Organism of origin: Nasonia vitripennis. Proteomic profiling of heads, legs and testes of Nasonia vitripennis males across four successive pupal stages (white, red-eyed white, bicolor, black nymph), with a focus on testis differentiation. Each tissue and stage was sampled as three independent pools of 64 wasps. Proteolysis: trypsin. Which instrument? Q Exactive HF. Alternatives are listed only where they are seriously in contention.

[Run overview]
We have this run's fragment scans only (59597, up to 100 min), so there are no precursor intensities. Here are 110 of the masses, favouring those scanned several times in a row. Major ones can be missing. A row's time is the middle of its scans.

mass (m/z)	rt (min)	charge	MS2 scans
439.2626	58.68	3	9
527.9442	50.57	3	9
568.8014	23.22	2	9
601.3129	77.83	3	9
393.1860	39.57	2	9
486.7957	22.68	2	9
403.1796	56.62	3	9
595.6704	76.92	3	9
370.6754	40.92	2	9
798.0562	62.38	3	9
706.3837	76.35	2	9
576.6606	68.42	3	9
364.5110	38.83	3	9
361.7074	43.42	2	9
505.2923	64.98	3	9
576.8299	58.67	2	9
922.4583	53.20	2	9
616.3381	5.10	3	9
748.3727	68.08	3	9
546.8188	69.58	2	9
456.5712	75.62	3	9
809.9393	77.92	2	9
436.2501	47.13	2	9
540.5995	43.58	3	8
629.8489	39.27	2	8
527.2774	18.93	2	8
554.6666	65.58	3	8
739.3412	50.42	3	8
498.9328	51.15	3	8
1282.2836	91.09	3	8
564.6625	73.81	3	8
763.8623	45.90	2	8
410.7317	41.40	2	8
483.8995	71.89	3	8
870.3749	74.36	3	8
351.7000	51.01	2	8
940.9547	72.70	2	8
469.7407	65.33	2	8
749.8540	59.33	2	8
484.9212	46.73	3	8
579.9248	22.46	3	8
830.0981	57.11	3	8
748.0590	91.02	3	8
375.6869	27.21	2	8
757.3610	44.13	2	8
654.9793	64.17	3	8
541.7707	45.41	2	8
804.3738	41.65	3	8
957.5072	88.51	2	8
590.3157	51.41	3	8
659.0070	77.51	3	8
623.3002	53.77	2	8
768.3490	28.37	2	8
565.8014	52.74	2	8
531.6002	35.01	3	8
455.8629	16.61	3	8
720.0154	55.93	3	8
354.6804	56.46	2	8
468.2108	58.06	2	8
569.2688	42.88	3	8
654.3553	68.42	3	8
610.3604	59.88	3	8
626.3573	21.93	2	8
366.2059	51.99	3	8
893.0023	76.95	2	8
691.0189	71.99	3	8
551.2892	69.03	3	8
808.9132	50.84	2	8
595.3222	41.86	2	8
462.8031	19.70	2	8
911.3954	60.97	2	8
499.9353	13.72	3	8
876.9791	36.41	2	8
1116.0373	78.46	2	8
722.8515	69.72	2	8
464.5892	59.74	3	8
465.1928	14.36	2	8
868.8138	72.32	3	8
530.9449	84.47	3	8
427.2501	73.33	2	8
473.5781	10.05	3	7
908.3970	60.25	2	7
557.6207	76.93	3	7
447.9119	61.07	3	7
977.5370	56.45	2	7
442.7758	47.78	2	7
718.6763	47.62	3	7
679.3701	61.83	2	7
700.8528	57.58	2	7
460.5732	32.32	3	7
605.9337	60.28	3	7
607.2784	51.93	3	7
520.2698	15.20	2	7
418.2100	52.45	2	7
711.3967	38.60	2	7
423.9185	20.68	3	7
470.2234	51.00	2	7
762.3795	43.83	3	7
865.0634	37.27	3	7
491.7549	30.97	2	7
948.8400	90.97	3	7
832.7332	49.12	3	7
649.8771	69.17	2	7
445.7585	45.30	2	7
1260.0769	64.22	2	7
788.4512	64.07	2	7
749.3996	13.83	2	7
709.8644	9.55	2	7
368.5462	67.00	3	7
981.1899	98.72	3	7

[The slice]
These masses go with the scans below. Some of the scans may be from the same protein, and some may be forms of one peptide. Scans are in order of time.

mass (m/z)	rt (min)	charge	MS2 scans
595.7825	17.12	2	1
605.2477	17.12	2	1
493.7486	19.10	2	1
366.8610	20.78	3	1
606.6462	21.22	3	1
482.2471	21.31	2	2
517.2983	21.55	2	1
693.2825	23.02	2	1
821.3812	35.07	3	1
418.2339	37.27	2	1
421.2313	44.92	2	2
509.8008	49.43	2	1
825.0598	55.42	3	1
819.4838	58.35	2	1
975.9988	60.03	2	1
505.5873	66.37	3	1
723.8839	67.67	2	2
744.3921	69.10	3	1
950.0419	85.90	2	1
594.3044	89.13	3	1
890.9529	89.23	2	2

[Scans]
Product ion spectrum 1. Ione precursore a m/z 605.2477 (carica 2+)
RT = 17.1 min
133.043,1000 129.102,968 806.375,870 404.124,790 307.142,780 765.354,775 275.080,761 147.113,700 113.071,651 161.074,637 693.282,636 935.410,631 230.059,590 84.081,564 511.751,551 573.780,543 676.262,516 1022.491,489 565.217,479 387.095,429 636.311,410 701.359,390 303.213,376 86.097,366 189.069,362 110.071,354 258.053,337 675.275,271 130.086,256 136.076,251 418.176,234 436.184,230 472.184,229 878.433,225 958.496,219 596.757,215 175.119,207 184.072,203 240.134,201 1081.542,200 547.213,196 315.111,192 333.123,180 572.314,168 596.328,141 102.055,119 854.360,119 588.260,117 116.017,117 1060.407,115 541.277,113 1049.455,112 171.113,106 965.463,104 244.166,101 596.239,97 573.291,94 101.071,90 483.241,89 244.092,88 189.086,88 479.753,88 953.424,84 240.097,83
Rank 1: C[+57.0215]NELQEEC[+57.0215]K
Match confidence: 0.99
From: ATP-binding cassette sub-family F member 1 (A0A7M7PZ73)
Marked peaks: 147.113 y1, 307.142 y2, 436.184 y3, 693.282 y5, 806.375 y6, 935.410 y7, 1049.455 y8, 275.080 b2, 404.124 b3, 129.102 y1-H2O, 130.086 y1-NH3, 418.176 y3-H2O, 547.213 y4-H2O, 675.275 y5-H2O, 676.262 y5-NH3, 258.053 b2-NH3, 387.095 b3-NH3, 133.043 a1, 596.239 parent-H2O^2+, 244.092 internal-NE, 84.081 immonium K-NH3, 86.097 immonium L/I, 101.071 immonium Q, 102.055 immonium E
Likely co-fragmented peptide: GMGSIEAM[+15.9949]DRK, 2+, precursor 605.78. Ions: 189.069 b2, 303.213 y2, 333.123 b4, 636.311 y5, 765.354 y6, 878.433 y7, 965.463 y8, 1022.491 y9

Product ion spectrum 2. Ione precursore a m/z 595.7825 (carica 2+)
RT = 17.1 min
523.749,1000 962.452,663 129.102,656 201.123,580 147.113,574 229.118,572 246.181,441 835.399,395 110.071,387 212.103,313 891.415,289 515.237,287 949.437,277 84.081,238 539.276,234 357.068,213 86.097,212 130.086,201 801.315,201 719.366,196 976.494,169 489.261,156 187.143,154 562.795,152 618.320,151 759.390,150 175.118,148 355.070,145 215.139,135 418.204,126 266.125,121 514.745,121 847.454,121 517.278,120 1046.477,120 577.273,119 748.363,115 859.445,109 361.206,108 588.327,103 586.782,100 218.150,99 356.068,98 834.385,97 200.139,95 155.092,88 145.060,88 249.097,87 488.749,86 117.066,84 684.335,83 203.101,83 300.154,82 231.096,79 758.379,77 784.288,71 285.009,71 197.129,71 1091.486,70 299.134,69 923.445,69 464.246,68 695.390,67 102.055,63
Rank 1: VEAGDTTVQDR
Match confidence: 0.90
Other possibilities: GSPNSC[+57.0215]VQDVK 0.05
From: ATP-binding cassette sub-family F member 1 (A0A7M7PZ73)
Marked peaks (first sequence): 175.118 y1, 418.204 y3, 517.278 y4, 618.320 y5, 719.366 y6, 834.385 y7, 891.415 y8, 962.452 y9, 1091.486 y10, 229.118 b2, 300.154 b3, 201.123 a2, 586.782 parent-H2O^2+, 102.055 immonium E

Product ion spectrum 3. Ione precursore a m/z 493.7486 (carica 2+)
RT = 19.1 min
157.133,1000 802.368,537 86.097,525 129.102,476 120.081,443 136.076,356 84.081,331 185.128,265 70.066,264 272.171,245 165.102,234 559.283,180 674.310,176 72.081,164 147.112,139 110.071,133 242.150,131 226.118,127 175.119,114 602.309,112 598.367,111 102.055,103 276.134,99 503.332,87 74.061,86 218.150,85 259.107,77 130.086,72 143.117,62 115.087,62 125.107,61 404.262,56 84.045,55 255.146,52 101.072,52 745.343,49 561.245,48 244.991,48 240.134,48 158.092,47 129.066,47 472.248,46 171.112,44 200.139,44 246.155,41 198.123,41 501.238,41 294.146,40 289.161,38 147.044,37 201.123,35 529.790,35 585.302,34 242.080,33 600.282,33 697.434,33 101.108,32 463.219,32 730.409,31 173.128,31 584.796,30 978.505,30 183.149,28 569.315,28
Rank 1: AIGADSAEPR
Match confidence: 0.99
From: ATP-binding cassette sub-family F member 1 (A0A7M7PZ73)
Marked peaks: 175.119 y1, 272.171 y2, 472.248 y4, 559.283 y5, 674.310 y6, 745.343 y7, 802.368 y8, 185.128 b2, 242.150 b3, 158.092 y1-NH3, 255.146 y2-NH3, 157.133 a2, 101.072 internal-GA-CO, 129.066 internal-GA, 143.117 internal-IG-CO, 171.112 internal-IG, 70.066 immonium P, 84.045 immonium E-H2O, 86.097 immonium L/I, 102.055 immonium E

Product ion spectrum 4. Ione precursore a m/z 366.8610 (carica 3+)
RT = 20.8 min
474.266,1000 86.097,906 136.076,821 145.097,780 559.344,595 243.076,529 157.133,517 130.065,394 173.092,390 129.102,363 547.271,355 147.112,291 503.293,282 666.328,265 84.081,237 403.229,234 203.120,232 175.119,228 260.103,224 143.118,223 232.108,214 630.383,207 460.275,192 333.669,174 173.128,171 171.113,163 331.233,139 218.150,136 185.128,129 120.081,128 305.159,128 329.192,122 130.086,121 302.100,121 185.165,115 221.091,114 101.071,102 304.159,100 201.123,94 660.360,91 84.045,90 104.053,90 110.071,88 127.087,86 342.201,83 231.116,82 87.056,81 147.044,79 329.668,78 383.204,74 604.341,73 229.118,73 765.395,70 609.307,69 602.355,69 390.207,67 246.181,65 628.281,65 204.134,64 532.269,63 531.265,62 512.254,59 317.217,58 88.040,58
Rank 1: YGLVGPNGHGK
Match confidence: 0.99
From: ATP-binding cassette sub-family F member 1 (A0A7M7PZ73)
Marked peaks: 147.112 y1, 204.134 y2, 512.254 y5, 609.307 y6, 305.159 y6^2+, 666.328 y7, 333.669 y7^2+, 765.395 y8, 383.204 y8^2+, 221.091 b2, 129.102 y1-H2O, 130.086 y1-NH3, 84.081 immonium K-NH3, 86.097 immonium L/I, 87.056 immonium N, 110.071 immonium H, 136.076 immonium Y

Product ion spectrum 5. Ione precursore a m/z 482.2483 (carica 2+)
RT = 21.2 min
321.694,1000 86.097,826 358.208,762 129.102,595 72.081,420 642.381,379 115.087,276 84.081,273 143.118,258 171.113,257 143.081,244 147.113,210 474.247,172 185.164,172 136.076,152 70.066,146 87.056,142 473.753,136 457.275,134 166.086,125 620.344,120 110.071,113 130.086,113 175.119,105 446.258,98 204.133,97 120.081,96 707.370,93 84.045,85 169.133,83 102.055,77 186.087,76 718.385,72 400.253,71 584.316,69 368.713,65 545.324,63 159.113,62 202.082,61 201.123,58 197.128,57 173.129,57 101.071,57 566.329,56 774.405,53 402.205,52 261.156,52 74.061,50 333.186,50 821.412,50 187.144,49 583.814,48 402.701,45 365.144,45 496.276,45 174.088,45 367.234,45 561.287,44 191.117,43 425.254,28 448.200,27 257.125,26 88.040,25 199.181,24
Rank 1: AANSYVPGGK
Match confidence: 0.99
From: Fatty acid synthase (100121447, A0A7M7GC03)
Marked peaks: 147.113 y1, 204.133 y2, 261.156 y3, 358.208 y4, 457.275 y5, 620.344 y6, 707.370 y7, 821.412 y8, 143.081 b2, 257.125 b3, 129.102 y1-H2O, 130.086 y1-NH3, 402.205 y8-H2O^2+, 402.701 y8-NH3^2+, 115.087 a2, 365.144 internal-NSY, 70.066 immonium P, 72.081 immonium V, 84.081 immonium K-NH3, 87.056 immonium N, 136.076 immonium Y

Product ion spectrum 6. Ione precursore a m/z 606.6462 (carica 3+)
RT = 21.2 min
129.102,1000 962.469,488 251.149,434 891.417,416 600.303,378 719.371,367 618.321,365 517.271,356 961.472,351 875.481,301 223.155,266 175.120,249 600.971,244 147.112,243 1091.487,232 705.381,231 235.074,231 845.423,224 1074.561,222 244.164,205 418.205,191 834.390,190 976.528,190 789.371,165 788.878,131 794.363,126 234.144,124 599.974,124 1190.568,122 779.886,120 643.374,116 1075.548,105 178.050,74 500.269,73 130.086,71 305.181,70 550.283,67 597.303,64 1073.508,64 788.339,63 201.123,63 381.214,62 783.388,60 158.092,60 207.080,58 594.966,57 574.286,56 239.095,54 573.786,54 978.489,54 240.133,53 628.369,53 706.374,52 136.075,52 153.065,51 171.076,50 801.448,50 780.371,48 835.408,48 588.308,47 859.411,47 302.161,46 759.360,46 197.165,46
Against scan 2, the neutral mass is about 627.37 Da heavier. Recurring here: that scan's y3, y4, y5, y6, y7, y8, y9 and y10.
Rank 1: KLEEKVEAGDTTVQDR
Match confidence: 0.99
From: ATP-binding cassette sub-family F member 1 (A0A7M7PZ73)
Marked peaks: 175.120 y1, 418.205 y3, 517.271 y4, 618.321 y5, 719.371 y6, 834.390 y7, 891.417 y8, 962.469 y9, 1091.487 y10, 1190.568 y11, 788.878 y14^2+, 845.423 y15^2+, 500.269 b4, 628.369 b5, 550.283 b10^2+, 158.092 y1-NH3, 600.303 y5-H2O, 779.886 y14-H2O^2+, 780.371 y14-NH3^2+, 600.971 parent-NH3^3+, 201.123 internal-TV

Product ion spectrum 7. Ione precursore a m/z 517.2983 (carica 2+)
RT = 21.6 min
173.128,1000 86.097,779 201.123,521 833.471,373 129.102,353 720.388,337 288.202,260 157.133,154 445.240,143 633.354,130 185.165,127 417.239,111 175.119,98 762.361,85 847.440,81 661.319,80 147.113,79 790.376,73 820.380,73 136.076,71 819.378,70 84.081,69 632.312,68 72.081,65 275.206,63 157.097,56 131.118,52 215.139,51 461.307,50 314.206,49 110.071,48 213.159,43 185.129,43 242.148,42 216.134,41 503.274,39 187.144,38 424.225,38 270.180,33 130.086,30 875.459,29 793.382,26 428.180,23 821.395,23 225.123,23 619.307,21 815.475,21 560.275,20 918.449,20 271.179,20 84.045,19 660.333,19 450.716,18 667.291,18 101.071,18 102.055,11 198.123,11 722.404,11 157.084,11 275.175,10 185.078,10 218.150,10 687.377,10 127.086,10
Rank 1: SILSGDSVKK
Match confidence: 0.99
From: Fatty acid synthase (100121447, A0A7M7GC03)
Marked peaks: 147.113 y1, 275.206 y2, 461.307 y4, 633.354 y6, 720.388 y7, 833.471 y8, 417.239 y8^2+, 201.123 b2, 314.206 b3, 129.102 y1-H2O, 130.086 y1-NH3, 173.128 a2, 72.081 immonium V, 84.081 immonium K-NH3, 86.097 immonium L/I

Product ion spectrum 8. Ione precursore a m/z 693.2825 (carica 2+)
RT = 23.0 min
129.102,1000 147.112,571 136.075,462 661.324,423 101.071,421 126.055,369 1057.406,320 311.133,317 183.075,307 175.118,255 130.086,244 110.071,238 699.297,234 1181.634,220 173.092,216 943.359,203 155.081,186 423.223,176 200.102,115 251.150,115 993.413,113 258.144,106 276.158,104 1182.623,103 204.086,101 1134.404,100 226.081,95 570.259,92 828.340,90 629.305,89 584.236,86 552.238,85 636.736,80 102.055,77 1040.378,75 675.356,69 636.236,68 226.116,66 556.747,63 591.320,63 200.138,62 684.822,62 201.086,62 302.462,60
Rank 1: EAQNDEEM[+15.9949]FEK
Match confidence: 0.99
From: Fatty acid synthase (100121447, A0A7M7GC03)
Marked peaks: 147.112 y1, 276.158 y2, 423.223 y3, 570.259 y4, 699.297 y5, 828.340 y6, 943.359 y7, 1057.406 y8, 201.086 b2, 129.102 y1-H2O, 130.086 y1-NH3, 258.144 y2-H2O, 552.238 y4-H2O, 993.413 y8-CH4SO, 1040.378 y8-NH3, 584.236 y9-H2O^2+, 183.075 b2-H2O, 311.133 b3-H2O, 102.055 a1, 173.092 a2, 200.102 internal-AQ, 101.071 immonium Q

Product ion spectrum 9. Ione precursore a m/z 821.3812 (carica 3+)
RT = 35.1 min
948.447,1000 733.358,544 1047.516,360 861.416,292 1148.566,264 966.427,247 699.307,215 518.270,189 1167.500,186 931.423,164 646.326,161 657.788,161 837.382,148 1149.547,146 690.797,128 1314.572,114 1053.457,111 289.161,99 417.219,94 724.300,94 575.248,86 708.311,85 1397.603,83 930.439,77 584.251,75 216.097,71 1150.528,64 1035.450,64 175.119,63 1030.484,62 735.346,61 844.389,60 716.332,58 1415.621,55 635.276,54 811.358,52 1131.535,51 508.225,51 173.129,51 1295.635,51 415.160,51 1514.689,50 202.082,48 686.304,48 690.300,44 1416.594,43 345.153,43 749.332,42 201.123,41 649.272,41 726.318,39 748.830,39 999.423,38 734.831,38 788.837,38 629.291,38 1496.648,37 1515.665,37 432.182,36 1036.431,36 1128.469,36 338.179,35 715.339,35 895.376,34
Rank 1: AGGQGHSELESNFTVSQSQTQNR
Match confidence: 0.99
From: ATP-binding cassette sub-family F member 1 (A0A7M7PZ73)
Marked peaks: 175.119 y1, 289.161 y2, 417.219 y3, 518.270 y4, 646.326 y5, 733.358 y6, 861.416 y7, 948.447 y8, 1047.516 y9, 1148.566 y10, 1295.635 y11, 508.225 b6, 724.300 b8, 837.382 b9, 966.427 b10, 1053.457 b11, 1167.500 b12, 584.251 b12^2+, 1314.572 b13, 657.788 b13^2+, 1415.621 b14, 708.311 b14^2+, 1514.689 b15, 716.332 y6-NH3, 844.389 y7-NH3, 930.439 y8-H2O, 931.423 y8-NH3, 1030.484 y9-NH3, 1131.535 y10-NH3, 1035.450 b11-H2O, 1036.431 b11-NH3, 575.248 b12-H2O^2+, 649.272 b13-NH3^2+, 1397.603 b14-H2O, 699.307 b14-H2O^2+, 749.332 b15-NH3^2+, 173.129 internal-TV-CO, 201.123 internal-TV, 202.082 internal-SN, 216.097 internal-SQ

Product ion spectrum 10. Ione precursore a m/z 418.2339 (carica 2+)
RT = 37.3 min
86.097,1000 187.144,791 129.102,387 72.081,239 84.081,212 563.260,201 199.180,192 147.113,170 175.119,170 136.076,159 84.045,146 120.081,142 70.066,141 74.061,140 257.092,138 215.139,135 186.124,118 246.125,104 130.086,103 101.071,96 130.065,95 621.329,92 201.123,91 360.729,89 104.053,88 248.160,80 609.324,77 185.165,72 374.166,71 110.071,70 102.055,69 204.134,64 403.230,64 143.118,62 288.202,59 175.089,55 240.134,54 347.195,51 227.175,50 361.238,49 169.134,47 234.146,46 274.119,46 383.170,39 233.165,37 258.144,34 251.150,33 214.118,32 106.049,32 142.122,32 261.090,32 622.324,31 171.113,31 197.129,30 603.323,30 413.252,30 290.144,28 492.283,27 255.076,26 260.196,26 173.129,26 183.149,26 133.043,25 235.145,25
Rank 1: TIEMLTK
Match confidence: 0.95
From: ATP-binding cassette sub-family F member 1 (A0A7M7PZ73)
Marked peaks: 147.113 y1, 248.160 y2, 492.283 y4, 621.329 y5, 215.139 b2, 129.102 y1-H2O, 130.086 y1-NH3, 603.323 y5-H2O, 197.129 b2-H2O, 74.061 a1, 187.144 a2, 84.045 immonium E-H2O, 84.081 immonium K-NH3, 86.097 immonium L/I, 102.055 immonium E, 104.053 immonium M

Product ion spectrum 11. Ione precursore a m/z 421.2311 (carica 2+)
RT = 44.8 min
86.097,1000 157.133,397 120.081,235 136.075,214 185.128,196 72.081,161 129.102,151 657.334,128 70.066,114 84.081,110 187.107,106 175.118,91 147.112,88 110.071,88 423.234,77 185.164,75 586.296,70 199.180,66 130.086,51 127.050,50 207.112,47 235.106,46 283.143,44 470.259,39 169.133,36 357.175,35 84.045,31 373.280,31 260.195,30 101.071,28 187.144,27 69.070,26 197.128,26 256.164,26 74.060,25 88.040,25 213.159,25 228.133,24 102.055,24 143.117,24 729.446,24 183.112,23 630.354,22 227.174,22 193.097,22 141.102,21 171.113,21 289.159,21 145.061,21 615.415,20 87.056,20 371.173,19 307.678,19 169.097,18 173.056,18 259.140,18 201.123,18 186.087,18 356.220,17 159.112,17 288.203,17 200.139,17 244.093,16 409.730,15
Rank 1: ALAYFTR
Match confidence: 0.95
From: Fatty acid synthase (100121447, A0A7M7GC03)
Marked peaks: 175.118 y1, 423.234 y3, 586.296 y4, 657.334 y5, 185.128 b2, 256.164 b3, 259.140 y2-NH3, 157.133 a2, 207.112 internal-AY-CO, 235.106 internal-AY, 74.060 immonium T, 86.097 immonium L/I, 120.081 immonium F, 136.075 immonium Y

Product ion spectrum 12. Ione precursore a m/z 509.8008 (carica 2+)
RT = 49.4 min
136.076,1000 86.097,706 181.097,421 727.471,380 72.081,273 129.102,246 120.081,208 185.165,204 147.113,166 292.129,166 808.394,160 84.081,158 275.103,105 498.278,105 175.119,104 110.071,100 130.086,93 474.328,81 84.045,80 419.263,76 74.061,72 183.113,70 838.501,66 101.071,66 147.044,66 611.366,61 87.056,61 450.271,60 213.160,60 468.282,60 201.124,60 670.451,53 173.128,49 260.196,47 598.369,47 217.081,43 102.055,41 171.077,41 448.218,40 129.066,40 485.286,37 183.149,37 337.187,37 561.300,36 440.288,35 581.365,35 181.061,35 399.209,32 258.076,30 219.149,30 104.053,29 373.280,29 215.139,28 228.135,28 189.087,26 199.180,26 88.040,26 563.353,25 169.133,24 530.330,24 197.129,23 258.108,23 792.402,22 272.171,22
Rank 1: YQGPVTLIK
Match confidence: 0.99
From: Fatty acid synthase (100121447, A0A7M7GC03)
Marked peaks: 147.113 y1, 260.196 y2, 373.280 y3, 474.328 y4, 670.451 y6, 727.471 y7, 292.129 b2, 129.102 y1-H2O, 130.086 y1-NH3, 838.501 y8-NH3, 419.263 y8-H2O^2+, 275.103 b2-NH3, 169.133 internal-PV-CO, 173.128 internal-VT-CO, 183.113 internal-VT-H2O, 197.129 internal-PV, 201.124 internal-VT, 215.139 internal-TL, 72.081 immonium V, 74.061 immonium T, 84.045 immonium Q-NH3, 84.081 immonium K-NH3, 86.097 immonium L/I, 101.071 immonium Q, 136.076 immonium Y

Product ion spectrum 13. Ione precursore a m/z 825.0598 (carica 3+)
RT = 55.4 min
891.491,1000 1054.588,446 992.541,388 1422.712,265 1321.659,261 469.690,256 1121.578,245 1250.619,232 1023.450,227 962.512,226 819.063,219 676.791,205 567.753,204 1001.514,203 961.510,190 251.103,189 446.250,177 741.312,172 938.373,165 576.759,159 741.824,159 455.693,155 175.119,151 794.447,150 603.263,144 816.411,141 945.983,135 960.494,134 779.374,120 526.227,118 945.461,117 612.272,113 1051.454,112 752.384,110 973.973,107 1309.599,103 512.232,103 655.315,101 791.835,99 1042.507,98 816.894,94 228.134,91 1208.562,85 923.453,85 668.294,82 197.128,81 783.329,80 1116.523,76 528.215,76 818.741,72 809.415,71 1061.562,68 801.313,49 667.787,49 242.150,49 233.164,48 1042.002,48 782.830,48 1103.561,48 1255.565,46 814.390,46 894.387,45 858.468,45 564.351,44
Rank 1: FDQHSGEHLTAEETPTEYLIR
Match confidence: 0.99
From: ATP-binding cassette sub-family F member 1 (A0A7M7PZ73)
Marked peaks: 175.119 y1, 564.351 y4, 794.447 y6, 891.491 y7, 446.250 y7^2+, 992.541 y8, 1121.578 y9, 1250.619 y10, 1321.659 y11, 1422.712 y12, 1042.002 y18^2+, 528.215 b4, 801.313 b7, 938.373 b8, 469.690 b8^2+, 1051.454 b9, 526.227 b9^2+, 576.759 b10^2+, 612.272 b11^2+, 676.791 b12^2+, 741.312 b13^2+, 791.835 b14^2+, 1103.561 y9-H2O, 567.753 b10-H2O^2+, 603.263 b11-H2O^2+, 667.787 b12-H2O^2+, 668.294 b12-NH3^2+, 782.830 b14-H2O^2+, 783.329 b14-NH3^2+, 819.063 parent-H2O^3+, 1042.507 y18^2+ iso1

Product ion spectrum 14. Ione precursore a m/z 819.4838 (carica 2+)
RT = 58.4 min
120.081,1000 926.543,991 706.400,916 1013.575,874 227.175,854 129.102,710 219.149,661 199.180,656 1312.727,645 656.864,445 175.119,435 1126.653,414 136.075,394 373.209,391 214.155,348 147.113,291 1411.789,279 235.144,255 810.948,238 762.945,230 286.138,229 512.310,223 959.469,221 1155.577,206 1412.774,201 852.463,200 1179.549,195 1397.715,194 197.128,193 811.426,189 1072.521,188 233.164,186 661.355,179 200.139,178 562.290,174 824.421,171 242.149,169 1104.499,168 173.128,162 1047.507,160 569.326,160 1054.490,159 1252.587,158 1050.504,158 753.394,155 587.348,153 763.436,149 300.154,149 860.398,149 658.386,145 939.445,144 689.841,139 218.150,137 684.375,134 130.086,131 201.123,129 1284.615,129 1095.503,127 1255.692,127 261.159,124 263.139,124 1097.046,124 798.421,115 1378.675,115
Rank 1: LLVGELSPNKGELIR
Match confidence: 0.99
From: ATP-binding cassette sub-family F member 1 (A0A7M7PZ73)
Marked peaks: 175.119 y1, 587.348 y5, 926.543 y8, 1013.575 y9, 1126.653 y10, 1255.692 y11, 1312.727 y12, 656.864 y12^2+, 1411.789 y13, 706.400 y13^2+, 762.945 y14^2+, 227.175 b2, 512.310 b5, 199.180 a2, 286.138 internal-VGE, 300.154 internal-GEL

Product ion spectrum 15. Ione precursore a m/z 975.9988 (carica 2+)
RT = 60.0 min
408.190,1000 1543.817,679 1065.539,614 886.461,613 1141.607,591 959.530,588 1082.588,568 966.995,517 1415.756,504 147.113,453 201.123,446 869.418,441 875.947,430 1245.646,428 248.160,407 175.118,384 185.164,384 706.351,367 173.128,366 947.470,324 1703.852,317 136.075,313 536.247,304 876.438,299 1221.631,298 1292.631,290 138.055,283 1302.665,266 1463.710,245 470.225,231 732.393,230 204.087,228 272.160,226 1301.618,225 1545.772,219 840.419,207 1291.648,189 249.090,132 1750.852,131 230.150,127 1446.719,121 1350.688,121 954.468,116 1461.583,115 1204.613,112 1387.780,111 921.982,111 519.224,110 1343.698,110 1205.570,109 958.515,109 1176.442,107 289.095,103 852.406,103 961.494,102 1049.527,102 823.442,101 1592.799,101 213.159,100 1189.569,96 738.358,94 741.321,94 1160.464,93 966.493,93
Rank 1: SLASEIERPVYGLQC[+57.0215]TK
Match confidence: 0.99
From: Fatty acid synthase (100121447, A0A7M7GC03)
Marked peaks: 147.113 y1, 248.160 y2, 408.190 y3, 536.247 y4, 706.351 y6, 869.418 y7, 1065.539 y9, 1221.631 y10, 1350.688 y11, 732.393 y12^2+, 1592.799 y13, 840.419 y14^2+, 1750.852 y15, 875.947 y15^2+, 201.123 b2, 272.160 b3, 886.461 b8, 1082.588 b10, 1245.646 b11, 1302.665 b12, 1415.756 b13, 1543.817 b14, 1703.852 b15, 230.150 y2-H2O, 519.224 y4-NH3, 852.406 y7-NH3, 1204.613 y10-NH3, 1446.719 y12-NH3, 470.225 b5-H2O, 966.493 b9-NH3, 173.128 a2, 966.995 parent-H2O^2+, 289.095 internal-QC[+57.0215], 136.075 immonium Y

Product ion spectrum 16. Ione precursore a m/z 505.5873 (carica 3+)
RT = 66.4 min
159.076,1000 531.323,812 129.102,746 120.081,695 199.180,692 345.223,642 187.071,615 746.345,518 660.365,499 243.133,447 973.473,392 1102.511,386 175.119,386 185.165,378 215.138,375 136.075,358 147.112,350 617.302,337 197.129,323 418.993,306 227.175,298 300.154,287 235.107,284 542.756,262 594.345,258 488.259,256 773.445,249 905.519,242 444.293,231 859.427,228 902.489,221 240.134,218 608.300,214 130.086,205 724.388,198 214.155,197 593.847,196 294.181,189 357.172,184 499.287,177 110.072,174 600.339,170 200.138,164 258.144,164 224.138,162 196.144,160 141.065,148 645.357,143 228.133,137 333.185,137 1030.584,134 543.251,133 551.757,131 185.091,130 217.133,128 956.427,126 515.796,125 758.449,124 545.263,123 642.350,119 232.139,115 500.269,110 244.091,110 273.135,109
Rank 1: DALIENLEEGHFK
Match confidence: 0.99
From: Fatty acid synthase (100121447, A0A7M7GC03)
Marked peaks: 147.112 y1, 294.181 y2, 488.259 y4, 617.302 y5, 746.345 y6, 859.427 y7, 973.473 y8, 1102.511 y9, 551.757 y9^2+, 608.300 y10^2+, 187.071 b2, 300.154 b3, 129.102 y1-H2O, 130.086 y1-NH3, 542.756 y9-H2O^2+, 543.251 y9-NH3^2+, 159.076 a2, 110.072 immonium H, 120.081 immonium F
Likely co-fragmented peptide: QLLEKELESVGIR, 3+, precursor 505.29. Ions: 175.119 y1, 345.223 y3, 444.293 y4, 531.323 y5, 660.365 y6, 773.445 y7, 902.489 y8, 1030.584 y9

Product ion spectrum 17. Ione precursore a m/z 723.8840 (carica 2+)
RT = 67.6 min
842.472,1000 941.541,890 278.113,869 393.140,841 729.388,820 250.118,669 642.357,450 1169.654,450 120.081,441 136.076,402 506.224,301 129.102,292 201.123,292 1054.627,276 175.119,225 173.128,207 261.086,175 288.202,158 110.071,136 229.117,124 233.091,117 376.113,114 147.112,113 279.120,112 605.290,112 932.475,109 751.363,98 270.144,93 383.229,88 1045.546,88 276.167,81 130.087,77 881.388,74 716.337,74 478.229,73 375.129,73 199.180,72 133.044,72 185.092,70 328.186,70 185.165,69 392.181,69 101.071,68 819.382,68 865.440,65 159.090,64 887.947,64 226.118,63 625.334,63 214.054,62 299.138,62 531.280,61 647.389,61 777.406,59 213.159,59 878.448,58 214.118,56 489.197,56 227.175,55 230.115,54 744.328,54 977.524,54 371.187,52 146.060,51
Rank 1: NYDIVLSPQEIR
Match confidence: 0.99
From: Fatty acid synthase (100121447, A0A7M7GC03)
Marked peaks: 175.119 y1, 288.202 y2, 642.357 y5, 729.388 y6, 842.472 y7, 941.541 y8, 1054.627 y9, 1169.654 y10, 278.113 b2, 393.140 b3, 506.224 b4, 605.290 b5, 625.334 y5-NH3, 261.086 b2-NH3, 375.129 b3-H2O, 376.113 b3-NH3, 489.197 b4-NH3, 250.118 a2, 478.229 a4, 173.128 internal-LS-CO, 185.092 internal-SP, 185.165 internal-IV-CO, 201.123 internal-LS, 213.159 internal-IV, 226.118 internal-PQ, 229.117 internal-DI, 328.186 internal-DIV, 392.181 internal-YDI, 101.071 immonium Q, 136.076 immonium Y

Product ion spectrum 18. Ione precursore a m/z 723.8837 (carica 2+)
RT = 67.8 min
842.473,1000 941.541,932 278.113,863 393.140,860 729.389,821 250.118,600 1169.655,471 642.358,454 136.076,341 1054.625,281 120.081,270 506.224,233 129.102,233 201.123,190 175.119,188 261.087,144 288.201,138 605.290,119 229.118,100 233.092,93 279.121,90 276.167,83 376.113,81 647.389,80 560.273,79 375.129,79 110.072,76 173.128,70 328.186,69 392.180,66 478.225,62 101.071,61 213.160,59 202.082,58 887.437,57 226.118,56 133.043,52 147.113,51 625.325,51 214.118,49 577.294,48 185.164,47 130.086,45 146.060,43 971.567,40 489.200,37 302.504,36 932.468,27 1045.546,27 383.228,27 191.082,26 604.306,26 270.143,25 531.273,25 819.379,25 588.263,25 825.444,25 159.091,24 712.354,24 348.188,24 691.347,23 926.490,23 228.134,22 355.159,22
The same precursor as scan 17 and at about the same time. Shared peaks include that scan's y1, y2, y5, y6, y7, y8, y9 and y10.
Rank 1: NYDIVLSPQEIR
Match confidence: 0.99
From: Fatty acid synthase (100121447, A0A7M7GC03)
Marked peaks: 175.119 y1, 288.201 y2, 642.358 y5, 729.389 y6, 842.473 y7, 941.541 y8, 1054.625 y9, 1169.655 y10, 278.113 b2, 393.140 b3, 506.224 b4, 605.290 b5, 625.325 y5-NH3, 825.444 y7-NH3, 261.087 b2-NH3, 375.129 b3-H2O, 376.113 b3-NH3, 489.200 b4-NH3, 588.263 b5-NH3, 250.118 a2, 577.294 a5, 173.128 internal-LS-CO, 185.164 internal-IV-CO, 201.123 internal-LS, 213.160 internal-IV, 226.118 internal-PQ, 229.118 internal-DI, 328.186 internal-DIV, 355.159 internal-PQE, 392.180 internal-YDI, 101.071 immonium Q, 136.076 immonium Y

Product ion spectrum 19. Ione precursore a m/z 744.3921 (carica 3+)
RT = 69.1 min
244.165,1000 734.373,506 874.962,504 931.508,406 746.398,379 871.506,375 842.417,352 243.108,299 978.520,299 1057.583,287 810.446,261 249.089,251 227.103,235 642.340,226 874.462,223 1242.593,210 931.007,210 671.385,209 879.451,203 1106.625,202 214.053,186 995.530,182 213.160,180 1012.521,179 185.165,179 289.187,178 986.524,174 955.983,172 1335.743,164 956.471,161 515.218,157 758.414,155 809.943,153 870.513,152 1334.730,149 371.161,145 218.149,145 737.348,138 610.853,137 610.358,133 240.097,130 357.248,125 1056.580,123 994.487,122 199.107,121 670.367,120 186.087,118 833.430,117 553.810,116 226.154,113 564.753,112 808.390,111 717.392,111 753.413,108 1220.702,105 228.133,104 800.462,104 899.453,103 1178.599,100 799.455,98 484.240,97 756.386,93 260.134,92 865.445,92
Rank 1: GGQQLENAVDIKVENFSIAAK
Match confidence: 0.99
From: ATP-binding cassette sub-family F member 1 (A0A7M7PZ73)
Marked peaks: 218.149 y2, 289.187 y3, 879.451 y8, 978.520 y9, 1106.625 y10, 553.810 y10^2+, 610.358 y11^2+, 1334.730 y12, 717.392 y13^2+, 809.943 y15^2+, 874.462 y16^2+, 931.007 y17^2+, 243.108 b3, 371.161 b4, 865.445 y16-H2O^2+, 986.524 y18-NH3^2+, 810.446 y15^2+ iso1, 931.508 y17^2+ iso1, 1335.743 y12 iso1

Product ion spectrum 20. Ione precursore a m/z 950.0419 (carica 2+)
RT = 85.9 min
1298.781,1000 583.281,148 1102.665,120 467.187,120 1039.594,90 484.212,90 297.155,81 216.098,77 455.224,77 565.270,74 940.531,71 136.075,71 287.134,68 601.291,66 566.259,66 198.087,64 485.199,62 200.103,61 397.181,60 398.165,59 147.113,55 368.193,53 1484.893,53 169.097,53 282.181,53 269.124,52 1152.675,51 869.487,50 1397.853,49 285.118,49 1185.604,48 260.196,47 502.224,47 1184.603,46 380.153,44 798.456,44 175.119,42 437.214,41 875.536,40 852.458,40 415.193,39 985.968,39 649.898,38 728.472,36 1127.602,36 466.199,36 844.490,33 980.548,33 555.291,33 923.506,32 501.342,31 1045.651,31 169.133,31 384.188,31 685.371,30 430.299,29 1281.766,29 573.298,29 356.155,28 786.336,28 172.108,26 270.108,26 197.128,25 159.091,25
Rank 1: QASQSVPVGGIFNLAAVLK
Match confidence: 0.99
From: Fatty acid synthase (100121447, A0A7M7GC03)
Marked peaks: 147.113 y1, 260.196 y2, 430.299 y4, 501.342 y5, 728.472 y7, 875.536 y8, 1045.651 y10, 1102.665 y11, 1298.781 y13, 649.898 y13^2+, 1397.853 y14, 1484.893 y15, 200.103 b2, 287.134 b3, 415.193 b4, 502.224 b5, 601.291 b6, 1281.766 y13-NH3, 798.456 y16-NH3^2+, 269.124 b3-H2O, 270.108 b3-NH3, 397.181 b4-H2O, 398.165 b4-NH3, 484.212 b5-H2O, 485.199 b5-NH3, 583.281 b6-H2O, 172.108 a2, 573.298 a6, 169.133 internal-VP-CO, 197.128 internal-VP, 198.087 internal-SQ-H2O, 216.098 internal-SQ

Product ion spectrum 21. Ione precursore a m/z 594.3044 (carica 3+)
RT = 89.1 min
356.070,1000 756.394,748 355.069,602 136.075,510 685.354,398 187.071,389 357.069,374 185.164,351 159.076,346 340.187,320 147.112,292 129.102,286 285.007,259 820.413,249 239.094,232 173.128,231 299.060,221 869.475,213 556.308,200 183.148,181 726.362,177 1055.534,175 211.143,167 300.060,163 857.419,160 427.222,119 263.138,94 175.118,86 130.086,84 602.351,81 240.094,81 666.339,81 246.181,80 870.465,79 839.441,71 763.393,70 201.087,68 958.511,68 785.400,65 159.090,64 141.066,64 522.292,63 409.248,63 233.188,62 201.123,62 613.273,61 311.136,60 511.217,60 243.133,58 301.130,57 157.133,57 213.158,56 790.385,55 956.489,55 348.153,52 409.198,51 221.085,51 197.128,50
Rank 1: DAPLESIGELAEFYVK
Match confidence: 0.99
From: Fatty acid synthase (100121447, A0A7M7GC03)
Marked peaks: 147.112 y1, 246.181 y2, 409.248 y3, 556.308 y4, 685.354 y5, 756.394 y6, 869.475 y7, 1055.534 y9, 187.071 b2, 613.273 b6, 726.362 b7, 129.102 y1-H2O, 130.086 y1-NH3, 159.076 a2, 340.187 internal-PLE, 348.153 internal-AEF, 511.217 internal-AEFY, 136.075 immonium Y

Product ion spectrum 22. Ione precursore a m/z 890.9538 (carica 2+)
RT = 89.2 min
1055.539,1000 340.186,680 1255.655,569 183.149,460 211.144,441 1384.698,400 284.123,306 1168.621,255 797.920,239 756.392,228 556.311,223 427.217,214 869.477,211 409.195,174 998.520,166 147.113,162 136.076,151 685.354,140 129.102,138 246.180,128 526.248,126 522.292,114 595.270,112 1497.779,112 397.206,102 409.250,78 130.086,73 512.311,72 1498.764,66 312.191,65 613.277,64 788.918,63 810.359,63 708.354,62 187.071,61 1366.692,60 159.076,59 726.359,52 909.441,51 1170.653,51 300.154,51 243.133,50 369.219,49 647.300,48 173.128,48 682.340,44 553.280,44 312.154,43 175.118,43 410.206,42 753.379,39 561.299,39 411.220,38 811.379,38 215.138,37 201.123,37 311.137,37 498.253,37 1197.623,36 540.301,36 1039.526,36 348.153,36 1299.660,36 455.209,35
Same neutral mass as scan 21, at another charge and at about the same time. Recurring here: scan 21's b7, y1, y2, y4, y5, y6, y7 and y9.
Rank 1: DAPLESIGELAEFYVK
Match confidence: 0.99
From: Fatty acid synthase (100121447, A0A7M7GC03)
Marked peaks: 147.113 y1, 246.180 y2, 556.311 y4, 685.354 y5, 756.392 y6, 869.477 y7, 998.520 y8, 1055.539 y9, 1168.621 y10, 1255.655 y11, 1384.698 y12, 1497.779 y13, 797.920 y14^2+, 187.071 b2, 284.123 b3, 397.206 b4, 526.248 b5, 613.277 b6, 726.359 b7, 129.102 y1-H2O, 130.086 y1-NH3, 1366.692 y12-H2O, 788.918 y14-H2O^2+, 595.270 b6-H2O, 708.354 b7-H2O, 159.076 a2, 498.253 a5, 173.128 internal-SI-CO, 183.149 internal-PL-CO, 201.123 internal-SI, 211.144 internal-PL, 215.138 internal-LE-CO, 243.133 internal-LE, 300.154 internal-IGE, 311.137 internal-FY, 340.186 internal-PLE, 348.153 internal-AEF, 410.206 internal-FYV, 411.220 internal-APLE, 427.217 internal-PLES, 540.301 internal-PLESI, 136.076 immonium Y

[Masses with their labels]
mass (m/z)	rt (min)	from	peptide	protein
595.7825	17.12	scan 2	VEAGDTTVQDR	ATP-binding cassette sub-family F member 1 (A0A7M7PZ73)
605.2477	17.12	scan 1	C[+57.0215]NELQEEC[+57.0215]K	ATP-binding cassette sub-family F member 1 (A0A7M7PZ73)
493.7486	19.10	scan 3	AIGADSAEPR	ATP-binding cassette sub-family F member 1 (A0A7M7PZ73)
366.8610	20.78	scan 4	YGLVGPNGHGK	ATP-binding cassette sub-family F member 1 (A0A7M7PZ73)
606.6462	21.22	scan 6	KLEEKVEAGDTTVQDR	ATP-binding cassette sub-family F member 1 (A0A7M7PZ73)
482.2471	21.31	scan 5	AANSYVPGGK	Fatty acid synthase (A0A7M7GC03)
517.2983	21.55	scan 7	SILSGDSVKK	Fatty acid synthase (A0A7M7GC03)
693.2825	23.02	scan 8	EAQNDEEM[+15.9949]FEK	Fatty acid synthase (A0A7M7GC03)
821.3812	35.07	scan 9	AGGQGHSELESNFTVSQSQTQNR	ATP-binding cassette sub-family F member 1 (A0A7M7PZ73)
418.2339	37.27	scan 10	TIEMLTK	ATP-binding cassette sub-family F member 1 (A0A7M7PZ73)
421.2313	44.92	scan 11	ALAYFTR	Fatty acid synthase (A0A7M7GC03)
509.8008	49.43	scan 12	YQGPVTLIK	Fatty acid synthase (A0A7M7GC03)
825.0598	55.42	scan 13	FDQHSGEHLTAEETPTEYLIR	ATP-binding cassette sub-family F member 1 (A0A7M7PZ73)
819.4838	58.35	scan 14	LLVGELSPNKGELIR	ATP-binding cassette sub-family F member 1 (A0A7M7PZ73)
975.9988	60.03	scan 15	SLASEIERPVYGLQC[+57.0215]TK	Fatty acid synthase (A0A7M7GC03)
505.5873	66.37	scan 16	DALIENLEEGHFK	Fatty acid synthase (A0A7M7GC03)
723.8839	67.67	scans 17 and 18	NYDIVLSPQEIR	Fatty acid synthase (A0A7M7GC03)
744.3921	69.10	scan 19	GGQQLENAVDIKVENFSIAAK	ATP-binding cassette sub-family F member 1 (A0A7M7PZ73)
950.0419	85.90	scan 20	QASQSVPVGGIFNLAAVLK	Fatty acid synthase (A0A7M7GC03)
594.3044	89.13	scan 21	DAPLESIGELAEFYVK	Fatty acid synthase (A0A7M7GC03)
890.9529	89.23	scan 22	DAPLESIGELAEFYVK	Fatty acid synthase (A0A7M7GC03)

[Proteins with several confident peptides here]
- Scans 1, 2, 3, 4, 6, 9, 10, 13, 14 and 19: 10 peptides of ATP-binding cassette sub-family F member 1 (A0A7M7PZ73). These scans cover residues 38-88, 106-116, 161-185, 195-204, 445-459 and 468-488 of its 627 residues.
- Scans 5, 7, 8, 11, 12, 15, 16, 17, 18, 20, 21 and 22: 10 peptides of Fatty acid synthase (100121447, A0A7M7GC03). These scans cover residues 1861-1892, 2071-2082, 2163-2195, 2270-2276, 2293-2303, 2331-2349 and 2382-2391 of its 2398 residues.